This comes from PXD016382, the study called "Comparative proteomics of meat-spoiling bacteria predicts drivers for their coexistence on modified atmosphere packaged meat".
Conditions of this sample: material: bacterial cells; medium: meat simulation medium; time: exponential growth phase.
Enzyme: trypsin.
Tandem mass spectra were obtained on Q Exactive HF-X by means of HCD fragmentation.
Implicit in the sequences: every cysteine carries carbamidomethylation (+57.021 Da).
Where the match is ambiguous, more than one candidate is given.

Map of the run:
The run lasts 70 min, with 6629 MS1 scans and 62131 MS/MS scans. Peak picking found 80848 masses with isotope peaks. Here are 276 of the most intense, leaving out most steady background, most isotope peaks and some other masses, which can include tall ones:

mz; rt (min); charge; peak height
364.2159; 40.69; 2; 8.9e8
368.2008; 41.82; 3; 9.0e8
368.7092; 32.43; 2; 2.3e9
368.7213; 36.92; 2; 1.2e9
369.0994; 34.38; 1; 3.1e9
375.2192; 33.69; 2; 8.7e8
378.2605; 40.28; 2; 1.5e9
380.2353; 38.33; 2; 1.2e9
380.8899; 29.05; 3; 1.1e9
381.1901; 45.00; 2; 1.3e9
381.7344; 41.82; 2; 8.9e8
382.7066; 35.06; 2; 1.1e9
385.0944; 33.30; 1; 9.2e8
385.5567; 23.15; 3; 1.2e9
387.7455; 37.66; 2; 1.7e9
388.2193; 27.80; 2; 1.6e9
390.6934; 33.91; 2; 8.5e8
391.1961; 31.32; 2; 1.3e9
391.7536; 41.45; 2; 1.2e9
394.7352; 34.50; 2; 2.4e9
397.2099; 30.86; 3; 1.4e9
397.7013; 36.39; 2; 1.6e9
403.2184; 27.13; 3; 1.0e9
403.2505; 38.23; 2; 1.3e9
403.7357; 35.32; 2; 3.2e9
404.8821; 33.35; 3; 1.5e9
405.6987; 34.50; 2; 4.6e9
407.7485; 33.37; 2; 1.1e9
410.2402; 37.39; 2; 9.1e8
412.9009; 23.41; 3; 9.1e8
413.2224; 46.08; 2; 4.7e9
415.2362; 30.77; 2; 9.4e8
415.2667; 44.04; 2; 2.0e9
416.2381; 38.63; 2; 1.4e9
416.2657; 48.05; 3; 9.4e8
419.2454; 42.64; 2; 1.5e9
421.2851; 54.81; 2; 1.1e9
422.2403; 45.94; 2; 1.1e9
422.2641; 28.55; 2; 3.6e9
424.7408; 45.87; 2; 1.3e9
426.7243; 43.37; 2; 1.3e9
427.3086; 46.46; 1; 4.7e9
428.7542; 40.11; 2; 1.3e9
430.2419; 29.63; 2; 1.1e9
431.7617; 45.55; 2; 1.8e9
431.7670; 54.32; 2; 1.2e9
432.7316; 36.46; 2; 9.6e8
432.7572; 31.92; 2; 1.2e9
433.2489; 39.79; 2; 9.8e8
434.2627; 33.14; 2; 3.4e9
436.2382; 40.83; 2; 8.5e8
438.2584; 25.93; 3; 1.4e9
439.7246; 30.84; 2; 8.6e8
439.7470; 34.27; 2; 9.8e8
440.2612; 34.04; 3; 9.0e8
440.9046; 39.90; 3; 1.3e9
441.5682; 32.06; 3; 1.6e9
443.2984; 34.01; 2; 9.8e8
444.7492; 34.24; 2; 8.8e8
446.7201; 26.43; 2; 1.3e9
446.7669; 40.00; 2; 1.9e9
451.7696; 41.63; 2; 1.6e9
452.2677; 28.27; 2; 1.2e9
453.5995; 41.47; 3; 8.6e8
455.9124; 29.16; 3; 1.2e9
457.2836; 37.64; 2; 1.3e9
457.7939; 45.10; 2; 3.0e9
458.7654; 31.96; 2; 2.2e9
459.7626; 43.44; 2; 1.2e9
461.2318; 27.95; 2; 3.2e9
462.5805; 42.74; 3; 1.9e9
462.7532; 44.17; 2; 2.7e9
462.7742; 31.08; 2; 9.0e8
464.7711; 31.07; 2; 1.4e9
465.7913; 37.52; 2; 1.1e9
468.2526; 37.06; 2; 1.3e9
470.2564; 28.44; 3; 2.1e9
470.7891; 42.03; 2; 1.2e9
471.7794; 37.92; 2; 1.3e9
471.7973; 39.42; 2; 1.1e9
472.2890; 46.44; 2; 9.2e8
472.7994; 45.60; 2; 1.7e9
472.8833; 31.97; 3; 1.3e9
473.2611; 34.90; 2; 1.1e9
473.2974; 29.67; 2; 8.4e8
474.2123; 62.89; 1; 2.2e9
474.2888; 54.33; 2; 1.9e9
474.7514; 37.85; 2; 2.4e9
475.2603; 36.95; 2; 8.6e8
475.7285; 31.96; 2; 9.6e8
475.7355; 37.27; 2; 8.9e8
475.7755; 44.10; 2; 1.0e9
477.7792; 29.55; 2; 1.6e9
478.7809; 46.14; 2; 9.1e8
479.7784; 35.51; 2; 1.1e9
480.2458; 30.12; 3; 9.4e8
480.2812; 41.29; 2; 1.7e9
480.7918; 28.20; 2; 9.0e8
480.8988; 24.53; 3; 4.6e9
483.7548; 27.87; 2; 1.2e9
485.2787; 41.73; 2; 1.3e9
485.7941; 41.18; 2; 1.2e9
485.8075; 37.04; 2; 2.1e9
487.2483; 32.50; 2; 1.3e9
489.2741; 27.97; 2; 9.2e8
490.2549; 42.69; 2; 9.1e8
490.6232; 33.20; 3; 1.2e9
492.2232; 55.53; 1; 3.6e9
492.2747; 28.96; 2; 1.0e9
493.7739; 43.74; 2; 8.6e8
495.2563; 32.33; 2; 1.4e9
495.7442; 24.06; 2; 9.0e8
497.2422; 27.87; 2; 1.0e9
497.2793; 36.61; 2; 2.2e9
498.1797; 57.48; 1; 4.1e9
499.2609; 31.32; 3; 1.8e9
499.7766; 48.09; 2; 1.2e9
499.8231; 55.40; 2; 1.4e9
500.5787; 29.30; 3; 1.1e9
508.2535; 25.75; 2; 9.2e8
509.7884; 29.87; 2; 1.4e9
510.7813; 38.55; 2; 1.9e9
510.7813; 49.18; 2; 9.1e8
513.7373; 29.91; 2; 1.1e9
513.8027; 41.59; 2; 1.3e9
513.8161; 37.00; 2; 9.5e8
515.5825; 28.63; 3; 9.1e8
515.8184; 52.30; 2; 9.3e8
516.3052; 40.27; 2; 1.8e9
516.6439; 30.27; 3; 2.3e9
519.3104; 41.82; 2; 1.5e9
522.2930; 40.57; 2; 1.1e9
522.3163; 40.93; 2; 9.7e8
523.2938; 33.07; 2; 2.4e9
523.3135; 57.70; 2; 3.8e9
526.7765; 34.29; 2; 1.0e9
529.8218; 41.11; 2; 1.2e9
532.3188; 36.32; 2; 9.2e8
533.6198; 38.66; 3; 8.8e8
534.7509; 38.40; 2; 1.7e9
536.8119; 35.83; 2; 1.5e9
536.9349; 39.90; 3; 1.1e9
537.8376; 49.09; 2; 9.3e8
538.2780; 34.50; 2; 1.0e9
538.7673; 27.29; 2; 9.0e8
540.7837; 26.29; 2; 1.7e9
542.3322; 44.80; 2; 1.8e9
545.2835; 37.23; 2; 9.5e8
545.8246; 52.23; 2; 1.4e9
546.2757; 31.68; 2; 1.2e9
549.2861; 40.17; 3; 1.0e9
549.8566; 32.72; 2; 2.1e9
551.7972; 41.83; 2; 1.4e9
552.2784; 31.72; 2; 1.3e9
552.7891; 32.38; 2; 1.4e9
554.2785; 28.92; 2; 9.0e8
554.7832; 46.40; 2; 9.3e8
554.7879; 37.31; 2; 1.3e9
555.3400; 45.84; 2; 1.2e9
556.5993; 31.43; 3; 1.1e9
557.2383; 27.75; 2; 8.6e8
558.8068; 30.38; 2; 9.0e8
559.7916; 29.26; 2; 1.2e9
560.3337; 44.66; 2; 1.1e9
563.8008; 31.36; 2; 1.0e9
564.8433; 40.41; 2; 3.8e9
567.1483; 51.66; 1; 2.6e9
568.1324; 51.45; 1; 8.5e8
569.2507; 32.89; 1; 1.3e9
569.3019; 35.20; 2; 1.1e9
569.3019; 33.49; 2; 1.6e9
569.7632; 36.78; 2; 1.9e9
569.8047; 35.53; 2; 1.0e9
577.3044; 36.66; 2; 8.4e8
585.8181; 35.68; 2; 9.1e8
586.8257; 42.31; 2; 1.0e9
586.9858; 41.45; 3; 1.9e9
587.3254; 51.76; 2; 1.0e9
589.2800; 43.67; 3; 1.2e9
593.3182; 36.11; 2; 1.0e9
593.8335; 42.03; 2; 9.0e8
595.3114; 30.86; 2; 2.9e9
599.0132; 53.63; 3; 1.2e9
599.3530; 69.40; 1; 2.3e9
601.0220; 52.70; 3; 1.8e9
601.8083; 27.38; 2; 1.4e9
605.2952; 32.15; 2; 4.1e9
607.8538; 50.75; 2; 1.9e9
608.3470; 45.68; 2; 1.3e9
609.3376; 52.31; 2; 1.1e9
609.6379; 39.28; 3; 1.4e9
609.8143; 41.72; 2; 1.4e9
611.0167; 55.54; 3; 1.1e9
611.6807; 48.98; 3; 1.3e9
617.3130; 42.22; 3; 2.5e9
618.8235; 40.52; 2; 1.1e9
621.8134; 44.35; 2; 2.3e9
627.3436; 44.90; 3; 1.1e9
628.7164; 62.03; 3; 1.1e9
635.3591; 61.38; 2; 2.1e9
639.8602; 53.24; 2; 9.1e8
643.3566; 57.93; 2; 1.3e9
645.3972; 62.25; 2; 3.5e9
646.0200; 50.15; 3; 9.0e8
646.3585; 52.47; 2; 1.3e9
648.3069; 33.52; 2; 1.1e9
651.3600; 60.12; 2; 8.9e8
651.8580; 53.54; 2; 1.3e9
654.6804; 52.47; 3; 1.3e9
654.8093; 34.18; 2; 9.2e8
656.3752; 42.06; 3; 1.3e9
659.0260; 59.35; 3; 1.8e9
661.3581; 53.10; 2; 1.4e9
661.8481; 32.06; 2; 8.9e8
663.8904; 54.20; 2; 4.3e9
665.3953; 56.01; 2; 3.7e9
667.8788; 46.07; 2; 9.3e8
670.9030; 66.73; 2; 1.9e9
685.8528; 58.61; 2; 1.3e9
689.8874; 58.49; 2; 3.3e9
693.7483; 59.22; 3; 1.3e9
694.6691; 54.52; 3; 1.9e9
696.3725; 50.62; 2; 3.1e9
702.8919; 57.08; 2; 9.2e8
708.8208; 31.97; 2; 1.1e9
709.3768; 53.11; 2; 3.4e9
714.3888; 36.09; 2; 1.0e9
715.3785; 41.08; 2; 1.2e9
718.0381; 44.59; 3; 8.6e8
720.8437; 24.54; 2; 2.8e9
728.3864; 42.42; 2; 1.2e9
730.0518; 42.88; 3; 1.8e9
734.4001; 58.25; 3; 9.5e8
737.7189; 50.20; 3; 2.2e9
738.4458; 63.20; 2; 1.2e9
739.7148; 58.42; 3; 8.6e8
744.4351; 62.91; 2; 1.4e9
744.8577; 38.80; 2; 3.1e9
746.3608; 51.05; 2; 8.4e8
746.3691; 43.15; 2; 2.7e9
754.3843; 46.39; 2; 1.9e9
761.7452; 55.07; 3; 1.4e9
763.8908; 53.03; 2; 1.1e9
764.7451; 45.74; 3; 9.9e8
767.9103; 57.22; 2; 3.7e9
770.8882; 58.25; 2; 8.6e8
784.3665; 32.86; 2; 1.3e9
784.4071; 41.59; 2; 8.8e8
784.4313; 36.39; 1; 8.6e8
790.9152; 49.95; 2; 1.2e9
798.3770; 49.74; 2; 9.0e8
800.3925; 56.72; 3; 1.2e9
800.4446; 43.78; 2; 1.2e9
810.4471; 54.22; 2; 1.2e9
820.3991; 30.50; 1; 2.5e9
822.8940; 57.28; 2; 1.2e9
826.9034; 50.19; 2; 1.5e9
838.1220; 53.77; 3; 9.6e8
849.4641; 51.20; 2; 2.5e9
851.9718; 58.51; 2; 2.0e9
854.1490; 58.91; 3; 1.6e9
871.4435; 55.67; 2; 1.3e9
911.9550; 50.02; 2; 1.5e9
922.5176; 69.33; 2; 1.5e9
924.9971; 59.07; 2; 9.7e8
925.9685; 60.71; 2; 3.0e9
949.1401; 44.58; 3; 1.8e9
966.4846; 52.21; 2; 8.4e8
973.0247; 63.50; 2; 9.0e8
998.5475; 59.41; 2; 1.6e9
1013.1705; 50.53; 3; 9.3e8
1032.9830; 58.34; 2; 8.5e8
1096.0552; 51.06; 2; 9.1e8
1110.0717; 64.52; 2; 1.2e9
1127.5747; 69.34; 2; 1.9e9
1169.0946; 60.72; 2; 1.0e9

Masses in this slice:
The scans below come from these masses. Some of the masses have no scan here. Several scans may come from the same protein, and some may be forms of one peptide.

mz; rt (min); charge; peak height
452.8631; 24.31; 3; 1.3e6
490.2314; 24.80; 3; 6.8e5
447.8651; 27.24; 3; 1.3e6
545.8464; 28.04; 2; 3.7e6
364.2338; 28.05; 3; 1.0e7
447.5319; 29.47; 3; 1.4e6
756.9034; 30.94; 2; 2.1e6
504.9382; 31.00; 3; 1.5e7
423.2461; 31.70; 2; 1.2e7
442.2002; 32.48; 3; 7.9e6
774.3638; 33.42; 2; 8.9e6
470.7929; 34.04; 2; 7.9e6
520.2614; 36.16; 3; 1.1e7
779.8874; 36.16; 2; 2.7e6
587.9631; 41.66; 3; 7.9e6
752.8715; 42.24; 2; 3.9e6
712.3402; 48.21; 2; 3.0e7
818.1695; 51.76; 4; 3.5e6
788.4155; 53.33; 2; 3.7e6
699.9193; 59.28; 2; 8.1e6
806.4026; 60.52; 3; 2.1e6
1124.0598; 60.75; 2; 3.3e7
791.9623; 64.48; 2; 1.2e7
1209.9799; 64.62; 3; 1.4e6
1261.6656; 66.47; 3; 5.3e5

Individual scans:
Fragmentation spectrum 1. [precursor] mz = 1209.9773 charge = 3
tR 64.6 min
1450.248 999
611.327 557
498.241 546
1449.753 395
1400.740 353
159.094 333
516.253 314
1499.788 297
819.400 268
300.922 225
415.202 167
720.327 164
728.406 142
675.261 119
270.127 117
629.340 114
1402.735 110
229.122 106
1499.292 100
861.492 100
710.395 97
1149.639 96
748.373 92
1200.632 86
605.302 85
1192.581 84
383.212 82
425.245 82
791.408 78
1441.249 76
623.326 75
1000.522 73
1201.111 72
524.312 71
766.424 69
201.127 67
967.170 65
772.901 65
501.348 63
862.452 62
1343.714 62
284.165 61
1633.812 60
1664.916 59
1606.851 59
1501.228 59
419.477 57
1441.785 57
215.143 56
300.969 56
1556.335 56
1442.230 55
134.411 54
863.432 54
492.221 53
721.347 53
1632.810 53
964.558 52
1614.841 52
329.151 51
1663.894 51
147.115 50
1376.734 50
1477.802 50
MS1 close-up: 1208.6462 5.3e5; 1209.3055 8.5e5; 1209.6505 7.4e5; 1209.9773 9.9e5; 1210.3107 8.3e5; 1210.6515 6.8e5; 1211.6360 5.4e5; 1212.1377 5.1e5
Peak assignments: y28^2 M+1 1450.248, b5-H2O 611.327, b4-H2O 498.241, y28^2 1449.753, imm(W) 159.094, b4 516.253, y29^2 M+1 1499.788, b3 415.202, b6 728.406, b5 629.340, b2 229.122, y29^2 1499.292, b6-H2O 710.395, y12 1149.639, y23^2 1200.632, IVPD internal 425.245, y28-NH3^2 1441.249, a2 201.127, y4 501.348, y26^2 1343.714, TI internal 215.143, y9 964.558, y16 1663.894, y1 147.115, y15 1477.802
Proposed peptide: DLWTIVPDGTQGNTITLHWTNIGGAGGSYVQLIK isolated at M+2
Match confidence: possible
Other candidates: DLWTIVPDGTQGN(deam)TITLHWTNIGGAGGSYVQLIK isolated at M+1 [unlikely]; DLWTIVPDGTQ(deam)GNTITLHWTNIGGAGGSYVQLIK isolated at M+1 [unlikely]
Source protein: Lipoprotein (RAK27_14845, A0AAW9JWE3)

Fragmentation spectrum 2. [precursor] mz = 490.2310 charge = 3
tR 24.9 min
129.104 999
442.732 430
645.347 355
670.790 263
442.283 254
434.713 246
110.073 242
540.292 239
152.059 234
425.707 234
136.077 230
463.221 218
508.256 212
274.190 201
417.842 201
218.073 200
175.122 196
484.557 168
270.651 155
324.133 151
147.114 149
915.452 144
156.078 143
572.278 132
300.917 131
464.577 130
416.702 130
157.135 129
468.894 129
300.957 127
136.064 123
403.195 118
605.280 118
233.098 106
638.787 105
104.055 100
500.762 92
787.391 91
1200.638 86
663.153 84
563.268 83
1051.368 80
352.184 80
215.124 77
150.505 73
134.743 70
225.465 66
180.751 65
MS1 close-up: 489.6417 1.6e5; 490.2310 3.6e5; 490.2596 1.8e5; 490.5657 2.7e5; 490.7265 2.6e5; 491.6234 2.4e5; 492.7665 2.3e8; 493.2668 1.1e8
Peak assignments: y10^2 670.790, imm(H) 110.073, y4 540.292, imm(Y) 136.077, y2 274.190, y1 175.122, precursor-NH3^3 484.557, y4^2 270.651, y6^2 416.702, precursor-CH4SO^3 468.894, y9^2 605.280, b10-H2O^2 638.787, imm(M) 104.055, y5^2 352.184
Proposed peptide: KMTEM(ox)EYHEVR
Match confidence: probable
Other candidates: KM(ox)TEMEYHEVR [unlikely]
Source protein: Endonuclease MutS2 (mutS2, A0AAW9JPK1)

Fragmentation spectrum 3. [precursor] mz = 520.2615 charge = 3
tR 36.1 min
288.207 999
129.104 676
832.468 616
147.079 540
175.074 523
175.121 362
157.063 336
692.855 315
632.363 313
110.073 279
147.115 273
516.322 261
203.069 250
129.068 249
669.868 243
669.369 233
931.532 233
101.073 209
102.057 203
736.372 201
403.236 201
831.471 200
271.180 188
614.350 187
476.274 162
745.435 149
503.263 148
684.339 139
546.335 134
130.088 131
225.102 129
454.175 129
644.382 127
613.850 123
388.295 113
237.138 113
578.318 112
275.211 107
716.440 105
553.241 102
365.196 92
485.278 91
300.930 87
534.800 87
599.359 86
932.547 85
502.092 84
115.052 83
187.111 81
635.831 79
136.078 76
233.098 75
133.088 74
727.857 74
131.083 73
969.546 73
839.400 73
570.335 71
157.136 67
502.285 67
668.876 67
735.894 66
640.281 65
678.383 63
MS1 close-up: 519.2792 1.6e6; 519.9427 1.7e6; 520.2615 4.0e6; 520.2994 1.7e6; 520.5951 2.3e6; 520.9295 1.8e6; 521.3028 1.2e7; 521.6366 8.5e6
Peak assignments: y2 288.207, y7 832.468, a2 147.079, b2 175.074, y1 175.121, b2-H2O 157.063, y12^2 692.855, imm(H) 110.073, y4 516.322, DS internal 203.069, y8 931.532, imm(Q) 101.073, y13^2 736.372, y3 403.236, y2-NH3 271.180, y6 745.435, y12-NH3^2 684.339, SH internal 225.102, NDSH internal 454.175, y5 644.382, HV internal 237.138, y10^2 578.318, y9^2 534.800, VS internal 187.111, y11^2 635.831, y13-NH3^2 727.857
Proposed peptide: SSNDSHVSTQLDLR
Match confidence: confident
Source protein: Endonuclease MutS2 (mutS2, A0AAW9JPK1)

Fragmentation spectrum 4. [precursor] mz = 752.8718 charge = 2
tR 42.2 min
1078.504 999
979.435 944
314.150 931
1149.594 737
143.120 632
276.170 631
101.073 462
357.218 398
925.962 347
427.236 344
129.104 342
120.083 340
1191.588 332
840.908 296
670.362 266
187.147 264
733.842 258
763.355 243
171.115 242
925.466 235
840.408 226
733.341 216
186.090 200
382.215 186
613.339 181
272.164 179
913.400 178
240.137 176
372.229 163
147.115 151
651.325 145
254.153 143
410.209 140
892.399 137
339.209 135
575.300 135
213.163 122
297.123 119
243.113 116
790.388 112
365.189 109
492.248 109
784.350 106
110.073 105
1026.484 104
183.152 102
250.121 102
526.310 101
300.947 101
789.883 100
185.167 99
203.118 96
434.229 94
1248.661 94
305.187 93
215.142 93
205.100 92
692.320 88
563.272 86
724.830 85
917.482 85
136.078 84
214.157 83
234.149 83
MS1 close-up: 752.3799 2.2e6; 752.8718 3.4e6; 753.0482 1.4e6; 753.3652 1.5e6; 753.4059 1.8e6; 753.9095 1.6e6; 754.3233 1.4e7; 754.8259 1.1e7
Peak assignments: y10 1078.504, y9 979.435, b3 314.150, imm(Q) 101.073, b4 427.236, y1-H2O 129.104, y11 1191.588, y7 763.355, b2 186.090, b6 613.339, y1 147.115, y12-H2O^2 651.325, b4-NH3 410.209, y8 892.399, b3-NH3 297.123, b5 526.310, y4 434.229, y3 305.187, y6 692.320, y5 563.272, y2 234.149
Proposed peptide: ANQIVSEAEEEASK
Match confidence: confident
Source protein: Endonuclease MutS2 (mutS2, A0AAW9JPK1)

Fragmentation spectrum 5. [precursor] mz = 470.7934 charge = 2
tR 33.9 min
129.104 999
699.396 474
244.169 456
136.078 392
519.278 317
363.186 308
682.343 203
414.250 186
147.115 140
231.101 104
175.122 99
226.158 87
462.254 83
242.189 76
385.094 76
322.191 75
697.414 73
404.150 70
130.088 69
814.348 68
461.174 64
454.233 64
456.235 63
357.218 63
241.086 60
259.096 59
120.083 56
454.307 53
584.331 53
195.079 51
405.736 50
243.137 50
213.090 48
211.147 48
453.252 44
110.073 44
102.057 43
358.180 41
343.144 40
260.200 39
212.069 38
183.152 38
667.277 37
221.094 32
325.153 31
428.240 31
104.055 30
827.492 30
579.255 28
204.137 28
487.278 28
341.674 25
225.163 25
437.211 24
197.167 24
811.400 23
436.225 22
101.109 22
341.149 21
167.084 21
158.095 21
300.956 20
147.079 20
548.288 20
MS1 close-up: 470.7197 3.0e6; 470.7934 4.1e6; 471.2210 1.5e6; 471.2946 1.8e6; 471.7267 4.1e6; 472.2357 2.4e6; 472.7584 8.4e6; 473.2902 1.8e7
Peak assignments: y1-H2O 129.104, y7 699.396, y2 244.169, y8^2 414.250, y1 147.115, y2-H2O 226.158, b2 242.189, b7 697.414, y1-NH3 130.088, y4 454.307, b6 584.331, y8-NH3^2 405.736, imm(M) 104.055, y8 827.492, b5 487.278, b2-NH3 225.163, imm(K) 101.109
Proposed peptide: LKGGMPIPK
Match confidence: confident
Source protein: Endonuclease MutS2 (mutS2, A0AAW9JPK1)
Looks chimeric with: EEYGVGMR (2+), giving y1 175.122, b2 259.096, y3 363.186, y4 462.254, y5 519.278, y6 682.343

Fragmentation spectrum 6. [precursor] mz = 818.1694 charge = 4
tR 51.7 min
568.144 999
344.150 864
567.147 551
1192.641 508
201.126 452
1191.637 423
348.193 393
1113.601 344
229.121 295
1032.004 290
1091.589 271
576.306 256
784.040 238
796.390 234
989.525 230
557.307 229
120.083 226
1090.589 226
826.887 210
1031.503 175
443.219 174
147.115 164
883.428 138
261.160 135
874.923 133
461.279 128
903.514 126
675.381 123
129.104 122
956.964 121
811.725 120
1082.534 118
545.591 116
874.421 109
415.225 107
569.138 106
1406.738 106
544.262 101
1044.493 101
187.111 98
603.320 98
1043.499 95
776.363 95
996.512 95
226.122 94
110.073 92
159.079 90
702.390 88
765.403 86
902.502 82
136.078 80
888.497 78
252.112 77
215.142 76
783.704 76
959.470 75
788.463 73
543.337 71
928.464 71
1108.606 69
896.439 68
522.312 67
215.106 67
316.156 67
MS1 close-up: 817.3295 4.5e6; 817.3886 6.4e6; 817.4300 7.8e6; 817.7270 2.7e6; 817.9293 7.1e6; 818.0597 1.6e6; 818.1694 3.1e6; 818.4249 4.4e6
Peak assignments: y10 1113.601, y10^2 557.307, imm(F) 120.083, b16^2 826.887, y1 147.115, b17^2 883.428, y2 261.160, b17-NH3^2 874.923, y1-H2O 129.104, b18^2 956.964, b17-H2O^2 874.421, y26^2 1406.738, y5 603.320, b15^2 776.363, imm(H) 110.073, y6 702.390, y8 888.497, b2 252.112
Proposed peptide: NHFGGVVHDQSSTGQTLFIEPQSVVDLNNK isolated at M+2
Match confidence: probable
Source protein: Endonuclease MutS2 (mutS2, A0AAW9JPK1)

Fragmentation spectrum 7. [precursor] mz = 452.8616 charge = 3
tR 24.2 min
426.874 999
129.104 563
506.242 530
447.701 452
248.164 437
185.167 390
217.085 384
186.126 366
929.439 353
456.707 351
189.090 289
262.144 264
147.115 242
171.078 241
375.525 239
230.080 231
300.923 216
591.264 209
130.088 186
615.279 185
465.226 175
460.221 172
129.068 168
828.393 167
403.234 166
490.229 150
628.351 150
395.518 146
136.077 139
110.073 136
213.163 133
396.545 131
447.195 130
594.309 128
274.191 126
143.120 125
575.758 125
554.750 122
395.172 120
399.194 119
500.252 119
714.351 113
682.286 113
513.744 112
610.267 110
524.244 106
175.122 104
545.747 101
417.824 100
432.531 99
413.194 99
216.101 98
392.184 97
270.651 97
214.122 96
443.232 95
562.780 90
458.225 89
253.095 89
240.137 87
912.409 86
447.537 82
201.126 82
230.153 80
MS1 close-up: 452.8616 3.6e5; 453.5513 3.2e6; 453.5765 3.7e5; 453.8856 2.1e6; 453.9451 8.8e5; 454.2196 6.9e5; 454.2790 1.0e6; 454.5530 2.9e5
Against scan 2, this peptide measures about 112.11 Da lighter. Recurring here: that scan's y1, y2 and y4^2.
Peak assignments: y3 403.234, y7^2 490.229, imm(Y) 136.077, imm(H) 110.073, y2 274.191, y8^2 554.750, y1 175.122, y8-H2O^2 545.747, y4^2 270.651, y7-CH4SO^2 458.225
Proposed peptide: M(ox)TEM(ox)EYHEVR
Match confidence: probable
Source protein: Endonuclease MutS2 (mutS2, A0AAW9JPK1)

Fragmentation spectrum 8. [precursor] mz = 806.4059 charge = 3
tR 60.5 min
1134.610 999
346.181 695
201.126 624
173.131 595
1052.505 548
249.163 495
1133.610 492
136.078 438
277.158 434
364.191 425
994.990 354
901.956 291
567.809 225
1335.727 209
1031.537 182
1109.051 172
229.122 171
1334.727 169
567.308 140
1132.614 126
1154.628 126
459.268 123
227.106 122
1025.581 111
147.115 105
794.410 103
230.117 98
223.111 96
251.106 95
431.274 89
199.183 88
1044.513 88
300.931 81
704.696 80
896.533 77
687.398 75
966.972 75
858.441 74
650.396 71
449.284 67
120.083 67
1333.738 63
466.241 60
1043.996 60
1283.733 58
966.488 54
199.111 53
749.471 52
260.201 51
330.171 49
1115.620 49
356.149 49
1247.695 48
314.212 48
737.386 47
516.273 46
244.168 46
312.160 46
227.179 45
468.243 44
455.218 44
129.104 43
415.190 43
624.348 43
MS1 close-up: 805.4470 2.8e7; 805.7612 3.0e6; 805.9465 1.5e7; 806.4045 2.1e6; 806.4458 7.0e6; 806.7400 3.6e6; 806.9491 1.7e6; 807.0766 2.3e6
Peak assignments: b2 201.126, a2 173.131, y18^2 1052.505, y17^2 994.990, y15^2 901.956, y19^2 1109.051, y13^2 794.410, y5 687.398, y14^2 858.441, y18-NH3^2 1043.996, y16^2 966.488, b3 314.212, y12^2 737.386, IDGE internal 415.190
Proposed peptide: SLIDGESQNLNEMIADLENRR
Match confidence: probable
Source protein: Endonuclease MutS2 (mutS2, A0AAW9JPK1)
Looks chimeric with: DLTQEEFVNYLIK (2+), giving y1 147.115, b2 229.122, y2 260.201, b3 330.171, y5 650.396, y6 749.471, y7 896.533, y8 1025.581, y9 1154.628

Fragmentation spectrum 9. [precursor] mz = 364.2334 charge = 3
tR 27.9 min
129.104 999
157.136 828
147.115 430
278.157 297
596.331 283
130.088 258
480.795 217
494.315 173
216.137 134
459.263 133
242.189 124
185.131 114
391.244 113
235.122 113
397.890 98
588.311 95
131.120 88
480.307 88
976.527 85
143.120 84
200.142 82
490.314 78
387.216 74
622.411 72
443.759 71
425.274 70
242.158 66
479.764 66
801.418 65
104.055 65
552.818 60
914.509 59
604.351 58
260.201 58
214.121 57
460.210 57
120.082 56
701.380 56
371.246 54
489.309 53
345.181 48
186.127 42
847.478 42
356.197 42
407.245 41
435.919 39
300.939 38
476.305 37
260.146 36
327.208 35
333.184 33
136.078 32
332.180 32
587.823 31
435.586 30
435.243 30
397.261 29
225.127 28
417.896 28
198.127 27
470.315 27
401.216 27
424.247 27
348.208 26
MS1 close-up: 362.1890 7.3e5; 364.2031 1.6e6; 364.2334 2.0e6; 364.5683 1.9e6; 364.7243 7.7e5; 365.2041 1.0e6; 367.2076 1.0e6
Peak assignments: y1-H2O 129.104, y1 147.115, y1-NH3 130.088, y8-NH3^2 480.795, y4 494.315, y2-H2O 242.189, y5 622.411, y7^2 425.274, y2 260.201, y8^2 489.309, b3 356.197, b7-H2O^2 407.245, y4-H2O 476.305, y3 397.261, b2-NH3 225.127
Proposed peptide: LQNIKPHLK
Match confidence: confident
Source protein: Endonuclease MutS2 (mutS2, A0AAW9JPK1)

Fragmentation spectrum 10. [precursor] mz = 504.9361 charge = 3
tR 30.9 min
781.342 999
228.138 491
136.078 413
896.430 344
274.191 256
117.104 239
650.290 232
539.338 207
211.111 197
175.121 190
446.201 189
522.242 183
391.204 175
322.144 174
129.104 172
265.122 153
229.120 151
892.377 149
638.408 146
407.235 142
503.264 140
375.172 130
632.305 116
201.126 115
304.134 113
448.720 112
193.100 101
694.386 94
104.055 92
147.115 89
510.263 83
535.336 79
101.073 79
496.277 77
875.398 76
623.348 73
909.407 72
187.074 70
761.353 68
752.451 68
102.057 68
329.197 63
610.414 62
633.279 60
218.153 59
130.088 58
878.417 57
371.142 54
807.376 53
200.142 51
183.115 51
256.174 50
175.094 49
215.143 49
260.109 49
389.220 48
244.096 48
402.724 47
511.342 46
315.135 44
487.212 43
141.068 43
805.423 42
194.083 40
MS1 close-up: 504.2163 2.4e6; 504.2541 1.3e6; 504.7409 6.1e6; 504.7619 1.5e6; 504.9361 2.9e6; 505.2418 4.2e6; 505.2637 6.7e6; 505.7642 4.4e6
Peak assignments: y2 274.191, b5 539.338, y1 175.121, b6 638.408, y4 503.264, y5 632.305, y7 875.398, y6 761.353, b7 752.451, imm(E) 102.057, b3 329.197, a6 610.414, y3 389.220, a5 511.342
Proposed peptide: ATRPLVNEENDVR
Match confidence: confident
Source protein: Endonuclease MutS2 (mutS2, A0AAW9JPK1)

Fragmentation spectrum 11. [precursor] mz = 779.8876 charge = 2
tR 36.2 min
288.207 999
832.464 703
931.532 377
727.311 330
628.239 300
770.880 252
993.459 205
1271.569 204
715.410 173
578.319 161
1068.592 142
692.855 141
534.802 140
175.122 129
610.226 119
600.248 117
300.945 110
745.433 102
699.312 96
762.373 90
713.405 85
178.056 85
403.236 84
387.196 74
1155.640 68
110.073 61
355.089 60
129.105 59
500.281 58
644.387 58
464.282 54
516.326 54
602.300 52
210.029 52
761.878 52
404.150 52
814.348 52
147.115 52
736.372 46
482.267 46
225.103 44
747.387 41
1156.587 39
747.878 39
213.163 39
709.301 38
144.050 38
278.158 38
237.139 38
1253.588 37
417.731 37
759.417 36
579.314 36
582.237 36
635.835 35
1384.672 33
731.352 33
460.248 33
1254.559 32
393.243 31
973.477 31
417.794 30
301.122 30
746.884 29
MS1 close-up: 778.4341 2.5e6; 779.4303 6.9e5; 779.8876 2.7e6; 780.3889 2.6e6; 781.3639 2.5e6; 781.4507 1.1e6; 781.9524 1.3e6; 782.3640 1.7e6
The same neutral mass as scan 3, at another charge and at about the same time. The peaks in common include that scan's y6, y7, y8, y9^2, y10^2, y11^2, y12^2 and y13^2.
Peak assignments: y2 288.207, y7 832.464, y8 931.532, b7 727.311, b6 628.239, precursor-H2O^2 770.880, b12 1271.569, y10^2 578.319, y9 1068.592, y12^2 692.855, y9^2 534.802, y1 175.122, b6-H2O 610.226, a6 600.248, y6 745.433, a7 699.312, y3 403.236, y10 1155.640, imm(H) 110.073, y5 644.387, y4 516.326, b4 404.150, b8 814.348, y13^2 736.372, SH internal 225.103, b7-H2O 709.301, HV internal 237.139, y11^2 635.835
Proposed peptide: SSNDSHVSTQLDLR
Match confidence: confident
Source protein: Endonuclease MutS2 (mutS2, A0AAW9JPK1)

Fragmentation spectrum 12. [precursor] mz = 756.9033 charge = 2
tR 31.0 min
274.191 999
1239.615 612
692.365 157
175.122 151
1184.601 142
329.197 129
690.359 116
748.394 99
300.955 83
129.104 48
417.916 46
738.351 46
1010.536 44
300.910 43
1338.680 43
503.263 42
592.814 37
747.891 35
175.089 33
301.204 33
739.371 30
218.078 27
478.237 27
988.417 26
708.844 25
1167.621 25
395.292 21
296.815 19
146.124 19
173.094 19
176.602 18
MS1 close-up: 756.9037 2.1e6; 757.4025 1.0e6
Same neutral mass as scan 10, at another charge and at about the same time. Shared peaks include that scan's b3, y1, y2 and y4.
Peak assignments: y2 274.191, b11 1239.615, y1 175.122, y10 1184.601, b3 329.197, precursor-NH3^2 748.394, b9 1010.536, b12 1338.680, y4 503.263, precursor-H2O^2 747.891, a3 301.204, b2 173.094
Proposed peptide: ATRPLVNEENDVR
Match confidence: probable
Source protein: Endonuclease MutS2 (mutS2, A0AAW9JPK1)

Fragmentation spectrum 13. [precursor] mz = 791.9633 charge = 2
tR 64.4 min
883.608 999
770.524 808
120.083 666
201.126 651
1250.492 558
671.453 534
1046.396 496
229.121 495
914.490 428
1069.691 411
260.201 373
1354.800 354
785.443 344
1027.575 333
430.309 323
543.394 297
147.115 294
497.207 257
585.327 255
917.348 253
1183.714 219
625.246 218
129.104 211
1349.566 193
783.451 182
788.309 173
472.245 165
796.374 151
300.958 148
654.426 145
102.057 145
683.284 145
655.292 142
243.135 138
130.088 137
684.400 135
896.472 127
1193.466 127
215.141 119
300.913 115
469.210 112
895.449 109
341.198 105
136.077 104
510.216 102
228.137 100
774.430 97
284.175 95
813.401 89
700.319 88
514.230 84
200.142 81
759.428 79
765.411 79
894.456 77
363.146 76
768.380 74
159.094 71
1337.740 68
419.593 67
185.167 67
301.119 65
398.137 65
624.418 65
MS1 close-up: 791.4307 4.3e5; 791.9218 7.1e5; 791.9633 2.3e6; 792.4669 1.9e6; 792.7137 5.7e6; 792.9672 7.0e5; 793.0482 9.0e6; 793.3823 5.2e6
Peak assignments: y8 883.608, y7 770.524, a2 201.126, y6 671.453, b2 229.121, y9 1069.691, y2 260.201, y12 1354.800, y4 430.309, y5 543.394, y1 147.115, b5-NH3 497.207, y1-H2O 129.104, precursor-NH3^2 783.451, b7-NH3 796.374, y6-NH3 654.426, imm(E) 102.057, b6-NH3 683.284, y1-NH3 130.088, b8-NH3 895.449, VQ internal 228.137, b7 813.401, b6 700.319, b5 514.230, VQ-CO internal 200.142, b8-H2O 894.456, imm(W) 159.094, EGN internal 301.119
Proposed peptide: VEGNNWLVQLGILK
Match confidence: confident
Source protein: Endonuclease MutS2 (mutS2, A0AAW9JPK1)

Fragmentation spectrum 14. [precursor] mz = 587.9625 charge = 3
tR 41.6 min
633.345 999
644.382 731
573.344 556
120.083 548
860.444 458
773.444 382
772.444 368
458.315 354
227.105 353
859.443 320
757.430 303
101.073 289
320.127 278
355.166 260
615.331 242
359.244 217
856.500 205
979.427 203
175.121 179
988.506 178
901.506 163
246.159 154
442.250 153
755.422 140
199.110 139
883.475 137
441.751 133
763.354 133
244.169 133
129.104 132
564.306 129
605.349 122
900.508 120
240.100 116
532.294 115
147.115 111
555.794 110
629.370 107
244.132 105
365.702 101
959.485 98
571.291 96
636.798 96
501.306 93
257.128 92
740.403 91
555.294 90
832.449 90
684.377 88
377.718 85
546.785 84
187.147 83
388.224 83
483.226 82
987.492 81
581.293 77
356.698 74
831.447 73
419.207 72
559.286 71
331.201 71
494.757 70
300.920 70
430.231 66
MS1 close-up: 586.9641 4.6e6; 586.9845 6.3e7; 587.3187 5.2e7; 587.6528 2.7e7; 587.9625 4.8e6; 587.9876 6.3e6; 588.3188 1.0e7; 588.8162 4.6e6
Compared with scan 4, this peptide measures about 257.14 Da heavier. The peaks in common include that scan's y1, y7 and y9. Moved by the same mass: scan 4's b3 to 571.291 (b5 here), b4 to 684.377 (b6 here).
Peak assignments: imm(Q) 101.073, y9 979.427, y7 763.354, y1-H2O 129.104, y1 147.115, b5 571.291, b6 684.377
Proposed peptide: EKANQIVSEAEEEASK
Match confidence: probable
Source protein: Endonuclease MutS2 (mutS2, A0AAW9JPK1)
Looks chimeric with: FRDLTPEQQADVIAR (3+), giving y1 175.121, y2 246.159, y3 359.244, b3 419.207, y4 458.315, b4 532.294, y5 573.344, b5 633.345, y6 644.382, y7 772.444, b7 859.443

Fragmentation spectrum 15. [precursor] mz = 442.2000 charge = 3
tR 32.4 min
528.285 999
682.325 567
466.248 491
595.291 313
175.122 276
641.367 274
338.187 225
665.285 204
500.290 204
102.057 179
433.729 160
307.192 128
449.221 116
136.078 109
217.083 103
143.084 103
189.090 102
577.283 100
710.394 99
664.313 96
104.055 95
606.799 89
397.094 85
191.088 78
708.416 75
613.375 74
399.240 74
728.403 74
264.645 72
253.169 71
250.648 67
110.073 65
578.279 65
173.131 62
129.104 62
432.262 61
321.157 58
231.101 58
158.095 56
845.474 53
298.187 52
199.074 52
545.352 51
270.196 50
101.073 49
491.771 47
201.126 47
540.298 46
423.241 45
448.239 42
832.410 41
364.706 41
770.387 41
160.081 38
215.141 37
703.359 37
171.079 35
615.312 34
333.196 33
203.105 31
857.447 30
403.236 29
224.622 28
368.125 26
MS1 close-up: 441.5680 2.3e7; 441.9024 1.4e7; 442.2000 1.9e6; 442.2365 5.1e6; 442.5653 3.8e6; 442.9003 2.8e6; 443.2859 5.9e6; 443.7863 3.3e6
Peak assignments: y1 175.122, imm(E) 102.057, imm(Y) 136.078, imm(M) 104.055, imm(H) 110.073, y1-NH3 158.095, y4 540.298, y6 832.410, y5 703.359, y3 403.236
Proposed peptide: MTEMEYHEVR
Match confidence: probable
Source protein: Endonuclease MutS2 (mutS2, A0AAW9JPK1)
Looks chimeric with: LREEISEQYR (3+), giving b2 270.196, y2 338.187, b3 399.240, y3 466.248, b4 528.285, y4 595.291, b5 641.367, y5 682.325, b6 728.403, b7 857.447

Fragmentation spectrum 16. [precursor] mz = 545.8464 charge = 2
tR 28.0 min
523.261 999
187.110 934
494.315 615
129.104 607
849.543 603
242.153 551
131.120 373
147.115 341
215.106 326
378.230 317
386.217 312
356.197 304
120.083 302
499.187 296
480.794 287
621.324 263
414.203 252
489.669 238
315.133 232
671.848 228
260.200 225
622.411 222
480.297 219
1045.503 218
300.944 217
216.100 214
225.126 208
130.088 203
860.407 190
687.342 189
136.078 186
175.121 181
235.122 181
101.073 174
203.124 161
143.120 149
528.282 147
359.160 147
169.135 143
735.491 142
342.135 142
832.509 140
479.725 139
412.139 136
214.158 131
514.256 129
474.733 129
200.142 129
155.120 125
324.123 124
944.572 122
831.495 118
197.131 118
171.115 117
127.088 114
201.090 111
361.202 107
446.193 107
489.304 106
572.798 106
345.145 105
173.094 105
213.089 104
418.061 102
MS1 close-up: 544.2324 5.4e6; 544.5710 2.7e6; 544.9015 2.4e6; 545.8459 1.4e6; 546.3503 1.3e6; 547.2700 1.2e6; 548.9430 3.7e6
The same neutral mass as scan 9, in a different charge state and at about the same time. Recurring here: that scan's b3, y1, y2, y4, y5 and y8^2.
Peak assignments: y4 494.315, y1-H2O 129.104, y7 849.543, b2 242.153, y1 147.115, b3 356.197, y8-NH3^2 480.794, y2 260.200, y5 622.411, b2-NH3 225.126, y1-NH3 130.088, imm(Q) 101.073, y6 735.491, y7-NH3 832.509, a2 214.158, b8 944.572, b7 831.495, y8^2 489.304
Proposed peptide: LQNIKPHLK
Match confidence: confident
Source protein: Endonuclease MutS2 (mutS2, A0AAW9JPK1)

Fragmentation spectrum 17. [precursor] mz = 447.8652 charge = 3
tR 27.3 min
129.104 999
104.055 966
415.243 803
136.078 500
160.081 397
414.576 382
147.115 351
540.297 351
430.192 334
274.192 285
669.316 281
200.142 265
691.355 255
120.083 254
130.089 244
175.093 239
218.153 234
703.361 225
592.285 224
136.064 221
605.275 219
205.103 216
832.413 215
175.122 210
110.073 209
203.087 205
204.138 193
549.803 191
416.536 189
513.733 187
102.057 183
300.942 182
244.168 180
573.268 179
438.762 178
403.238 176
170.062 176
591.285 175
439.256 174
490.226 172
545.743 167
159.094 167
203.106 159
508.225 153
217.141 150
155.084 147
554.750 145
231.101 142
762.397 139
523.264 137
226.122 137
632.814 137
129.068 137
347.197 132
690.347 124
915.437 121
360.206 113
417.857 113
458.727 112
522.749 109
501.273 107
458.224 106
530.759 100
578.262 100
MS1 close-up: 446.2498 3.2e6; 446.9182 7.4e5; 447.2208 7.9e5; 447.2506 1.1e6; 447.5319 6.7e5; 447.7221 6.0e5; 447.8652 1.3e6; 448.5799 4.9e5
Peak assignments: imm(M) 104.055, imm(Y) 136.078, y4 540.297, y2 274.192, y5 703.361, y9^2 605.275, a2 205.103, y6 832.413, y1 175.122, imm(H) 110.073, imm(E) 102.057, y3 403.238, y7^2 490.226, y8-H2O^2 545.743, y8^2 554.750, y7-CH4SO^2 M+1 458.727, y8-CH4SO^2 522.749, y7-CH4SO^2 458.224
Proposed peptide: MTEM(ox)EYHEVR isolated at M+1
Match confidence: confident
Source protein: Endonuclease MutS2 (mutS2, A0AAW9JPK1)

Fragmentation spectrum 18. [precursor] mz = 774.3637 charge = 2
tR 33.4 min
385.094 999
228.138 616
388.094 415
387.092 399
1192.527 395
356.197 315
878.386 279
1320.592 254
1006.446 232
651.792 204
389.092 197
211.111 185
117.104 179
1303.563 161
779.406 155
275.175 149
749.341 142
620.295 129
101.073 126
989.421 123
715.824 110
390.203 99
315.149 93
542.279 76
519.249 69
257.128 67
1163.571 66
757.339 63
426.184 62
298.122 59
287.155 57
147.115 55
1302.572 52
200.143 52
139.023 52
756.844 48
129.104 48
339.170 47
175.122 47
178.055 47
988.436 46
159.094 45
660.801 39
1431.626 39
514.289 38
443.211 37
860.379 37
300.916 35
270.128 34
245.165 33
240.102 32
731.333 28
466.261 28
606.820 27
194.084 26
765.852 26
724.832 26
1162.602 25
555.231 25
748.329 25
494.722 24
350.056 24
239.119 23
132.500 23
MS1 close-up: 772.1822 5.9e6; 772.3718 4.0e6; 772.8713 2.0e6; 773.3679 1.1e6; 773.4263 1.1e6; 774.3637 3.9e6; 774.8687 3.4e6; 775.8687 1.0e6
Peak assignments: b2 228.138, y10 1192.527, b3 356.197, y8 878.386, y11 1320.592, y9 1006.446, y11-H2O^2 651.792, b2-NH3 211.111, y11-NH3 1303.563, y3 275.175, y7 749.341, y6 620.295, imm(Q) 101.073, y9-NH3 989.421, y12-H2O^2 715.824, y4 390.203, QW internal 315.149, b4 542.279, y5 519.249, QQ internal 257.128, QW-CO internal 287.155, y1 147.115, y11-H2O 1302.572, a2 200.143, y1-H2O 129.104, b3-NH3 339.170, y9-H2O 988.436, imm(W) 159.094, y11^2 660.801, y12-NH3 1431.626, QQW internal 443.211, y8-H2O 860.379, y7-H2O 731.333, precursor-NH3^2 765.852, y12^2 724.832, y9-H2O^2 494.722
Proposed peptide: VQQWQEETEDGAK
Match confidence: confident
Source protein: Endonuclease MutS2 (mutS2, A0AAW9JPK1)

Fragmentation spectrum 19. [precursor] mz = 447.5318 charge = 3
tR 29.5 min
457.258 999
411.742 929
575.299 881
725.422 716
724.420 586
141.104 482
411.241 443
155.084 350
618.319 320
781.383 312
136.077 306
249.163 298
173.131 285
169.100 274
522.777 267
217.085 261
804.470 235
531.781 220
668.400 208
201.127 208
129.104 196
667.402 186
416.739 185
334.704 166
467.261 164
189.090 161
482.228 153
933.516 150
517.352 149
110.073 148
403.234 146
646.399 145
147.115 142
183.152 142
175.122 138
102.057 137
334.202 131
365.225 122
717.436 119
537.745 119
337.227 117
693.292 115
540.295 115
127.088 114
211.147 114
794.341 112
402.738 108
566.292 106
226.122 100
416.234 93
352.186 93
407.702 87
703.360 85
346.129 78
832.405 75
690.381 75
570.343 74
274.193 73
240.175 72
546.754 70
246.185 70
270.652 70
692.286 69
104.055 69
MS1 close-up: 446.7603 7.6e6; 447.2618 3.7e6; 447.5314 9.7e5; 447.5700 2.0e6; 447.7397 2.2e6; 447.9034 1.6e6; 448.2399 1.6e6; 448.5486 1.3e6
Against scan 7, the neutral mass is about 15.99 Da lighter. Shared peaks include that scan's y1, y2, y3 and y4^2. Moved by the same mass, divided by the ion's charge: that scan's y7^2 to 482.228, y8^2 to 546.754.
Peak assignments: imm(Y) 136.077, y7^2 482.228, imm(H) 110.073, y3 403.234, y1 175.122, imm(E) 102.057, y8-H2O^2 537.745, y4 540.295, y5^2 352.186, y6-H2O^2 407.702, y5 703.360, y6 832.405, y2 274.193, y8^2 546.754, y4^2 270.652, imm(M) 104.055
Proposed peptide: M(ox)TEMEYHEVR
Match confidence: probable
Source protein: Endonuclease MutS2 (mutS2, A0AAW9JPK1)

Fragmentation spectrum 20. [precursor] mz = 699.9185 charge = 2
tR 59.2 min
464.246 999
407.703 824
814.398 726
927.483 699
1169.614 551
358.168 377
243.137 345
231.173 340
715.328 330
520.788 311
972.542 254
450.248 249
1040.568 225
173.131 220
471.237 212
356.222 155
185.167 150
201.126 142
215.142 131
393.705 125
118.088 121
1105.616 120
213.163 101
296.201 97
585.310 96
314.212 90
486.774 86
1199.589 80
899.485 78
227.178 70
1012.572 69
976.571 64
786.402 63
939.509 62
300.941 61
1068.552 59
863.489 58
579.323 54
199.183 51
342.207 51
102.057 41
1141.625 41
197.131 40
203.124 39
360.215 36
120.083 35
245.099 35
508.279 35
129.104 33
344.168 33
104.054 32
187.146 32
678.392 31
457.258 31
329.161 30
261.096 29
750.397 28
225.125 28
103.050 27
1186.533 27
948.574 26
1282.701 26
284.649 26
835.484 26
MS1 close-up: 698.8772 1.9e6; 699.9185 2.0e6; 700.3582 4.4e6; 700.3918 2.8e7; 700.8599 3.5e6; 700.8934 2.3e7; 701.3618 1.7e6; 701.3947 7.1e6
Peak assignments: y10-NH3 1169.614, y8 972.542, a2 185.167, b2 213.163, b3-H2O 296.201, y10-NH3^2 585.310, b3 314.212, y8^2 486.774, imm(M) 104.054, b8-NH3 835.484
Proposed peptide: LVTLPTLNQMIR
Match confidence: likely
Source protein: Endonuclease MutS2 (mutS2, A0AAW9JPK1), if the peptide is right

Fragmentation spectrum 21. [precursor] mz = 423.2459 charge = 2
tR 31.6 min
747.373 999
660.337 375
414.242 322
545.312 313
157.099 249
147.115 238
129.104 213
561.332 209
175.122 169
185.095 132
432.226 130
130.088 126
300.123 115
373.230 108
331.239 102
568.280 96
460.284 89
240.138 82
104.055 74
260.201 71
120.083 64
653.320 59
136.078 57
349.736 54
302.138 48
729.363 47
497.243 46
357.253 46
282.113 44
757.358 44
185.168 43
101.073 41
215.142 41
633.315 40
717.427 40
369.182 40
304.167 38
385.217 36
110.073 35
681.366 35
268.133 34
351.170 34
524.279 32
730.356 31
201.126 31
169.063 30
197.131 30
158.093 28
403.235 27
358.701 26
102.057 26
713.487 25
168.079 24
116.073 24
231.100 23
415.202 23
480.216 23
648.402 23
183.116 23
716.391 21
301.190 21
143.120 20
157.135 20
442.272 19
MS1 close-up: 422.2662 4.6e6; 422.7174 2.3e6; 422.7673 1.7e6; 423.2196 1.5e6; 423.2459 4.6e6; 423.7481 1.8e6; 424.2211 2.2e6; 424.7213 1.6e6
Peak assignments: precursor-H2O^2 414.242, y1 147.115, y1-H2O 129.104, y5 561.332, y1-NH3 130.088, y3 331.239, b6-H2O 568.280, y4 460.284, y2 260.201, TEA internal 302.138, b5-H2O 497.243, a1 101.073, y7 717.427, b4-NH3 369.182, b7-H2O 681.366, b3-NH3 268.133, b2-NH3 169.063, a2 158.093, imm(E) 102.057, b2-H2O 168.079, y4-H2O 442.272
Proposed peptide: QGVTEALK
Match confidence: confident
Source protein: Endonuclease MutS2 (mutS2, A0AAW9JPK1)

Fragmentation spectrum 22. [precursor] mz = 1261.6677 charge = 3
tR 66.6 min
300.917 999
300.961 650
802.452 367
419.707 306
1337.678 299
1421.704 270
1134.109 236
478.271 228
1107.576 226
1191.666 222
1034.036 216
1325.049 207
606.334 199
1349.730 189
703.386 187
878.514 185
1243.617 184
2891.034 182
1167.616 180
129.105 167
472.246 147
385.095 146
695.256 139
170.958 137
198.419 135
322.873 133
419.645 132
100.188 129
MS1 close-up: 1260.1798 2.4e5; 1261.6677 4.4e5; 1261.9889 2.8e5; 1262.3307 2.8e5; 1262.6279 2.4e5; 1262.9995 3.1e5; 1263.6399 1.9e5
Peak assignments: none
Proposed peptide: unknown

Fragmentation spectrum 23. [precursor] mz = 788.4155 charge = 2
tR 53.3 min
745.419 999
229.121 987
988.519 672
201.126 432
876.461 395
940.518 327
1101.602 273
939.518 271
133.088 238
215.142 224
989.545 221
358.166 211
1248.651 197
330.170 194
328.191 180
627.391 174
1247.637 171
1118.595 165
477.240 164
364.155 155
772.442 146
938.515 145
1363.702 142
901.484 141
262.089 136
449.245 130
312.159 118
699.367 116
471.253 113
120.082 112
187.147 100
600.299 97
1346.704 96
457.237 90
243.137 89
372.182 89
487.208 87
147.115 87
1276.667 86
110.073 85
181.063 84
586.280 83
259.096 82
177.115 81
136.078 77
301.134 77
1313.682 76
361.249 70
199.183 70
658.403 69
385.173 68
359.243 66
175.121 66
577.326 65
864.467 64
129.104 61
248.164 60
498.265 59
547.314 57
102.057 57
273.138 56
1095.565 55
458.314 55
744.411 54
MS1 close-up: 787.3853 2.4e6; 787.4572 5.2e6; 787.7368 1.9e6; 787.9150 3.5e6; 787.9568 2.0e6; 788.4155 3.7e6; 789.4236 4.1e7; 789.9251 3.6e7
Peak assignments: y7 745.419, b2 229.121, a2 201.126, y8 876.461, LT internal 215.142, y9 989.545, EVE internal 358.166, y11 M+1 1248.651, TDL internal 330.170, b3 328.191, y11 1247.637, y10 1118.595, TDL-H2O internal 312.159, b6 699.367, VEEL internal 471.253, LT-CO internal 187.147, y12 1346.704, b4 457.237, EL internal 243.137, EEL internal 372.182, EVEE internal 487.208, y1 147.115, b5 586.280, EE internal 259.096, y3 361.249, y5 577.326, y1-H2O 129.104, y2 248.164, PATDL internal 498.265, imm(E) 102.057
Proposed peptide: VEVEELMPATDLTK isolated at M+1
Match confidence: confident
Source protein: Endonuclease MutS2 (mutS2, A0AAW9JPK1)

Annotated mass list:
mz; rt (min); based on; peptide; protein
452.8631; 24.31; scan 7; M(ox)TEM(ox)EYHEVR; mutS2
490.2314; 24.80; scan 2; KMTEM(ox)EYHEVR (site uncertain); mutS2
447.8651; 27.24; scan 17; MTEM(ox)EYHEVR isolated at M+1; mutS2
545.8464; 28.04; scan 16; LQNIKPHLK; mutS2
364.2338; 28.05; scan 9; LQNIKPHLK; mutS2
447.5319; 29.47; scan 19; M(ox)TEMEYHEVR; mutS2
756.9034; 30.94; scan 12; ATRPLVNEENDVR; mutS2
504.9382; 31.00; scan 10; ATRPLVNEENDVR; mutS2
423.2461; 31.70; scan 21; QGVTEALK; mutS2
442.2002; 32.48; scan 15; MTEMEYHEVR; mutS2
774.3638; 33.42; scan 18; VQQWQEETEDGAK; mutS2
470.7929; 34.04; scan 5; LKGGMPIPK; mutS2
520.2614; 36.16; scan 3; SSNDSHVSTQLDLR; mutS2
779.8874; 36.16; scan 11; SSNDSHVSTQLDLR; mutS2
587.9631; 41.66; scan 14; EKANQIVSEAEEEASK; mutS2
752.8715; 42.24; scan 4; ANQIVSEAEEEASK; mutS2
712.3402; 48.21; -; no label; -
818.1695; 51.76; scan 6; NHFGGVVHDQSSTGQTLFIEPQSVVDLNNK isolated at M+2; mutS2
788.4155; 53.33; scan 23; VEVEELMPATDLTK isolated at M+1; mutS2
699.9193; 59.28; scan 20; LVTLPTLNQMIR (uncertain); mutS2, if the peptide is right
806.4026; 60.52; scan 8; SLIDGESQNLNEMIADLENRR; mutS2
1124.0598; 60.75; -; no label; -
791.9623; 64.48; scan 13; VEGNNWLVQLGILK; mutS2
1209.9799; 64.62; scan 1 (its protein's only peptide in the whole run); DLWTIVPDGTQGNTITLHWTNIGGAGGSYVQLIK isolated at M+2 (uncertain); Lipoprotein (A0AAW9JWE3) (rests on one peptide)
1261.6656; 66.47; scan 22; no label; -

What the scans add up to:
- Scans 2, 3, 4, 5, 6, 7, 8, 9, 10, 11, 12, 13, 14, 15, 16, 17, 18, 19, 21 and 23: 14 peptides of Endonuclease MutS2 (mutS2, A0AAW9JPK1). These scans cover residues 29-55, 59-76, 206-235, 290-302, 509-540, 573-588, 663-676, 703-716 and 755-762 of its 788 residues. Scan 20 may belong here too.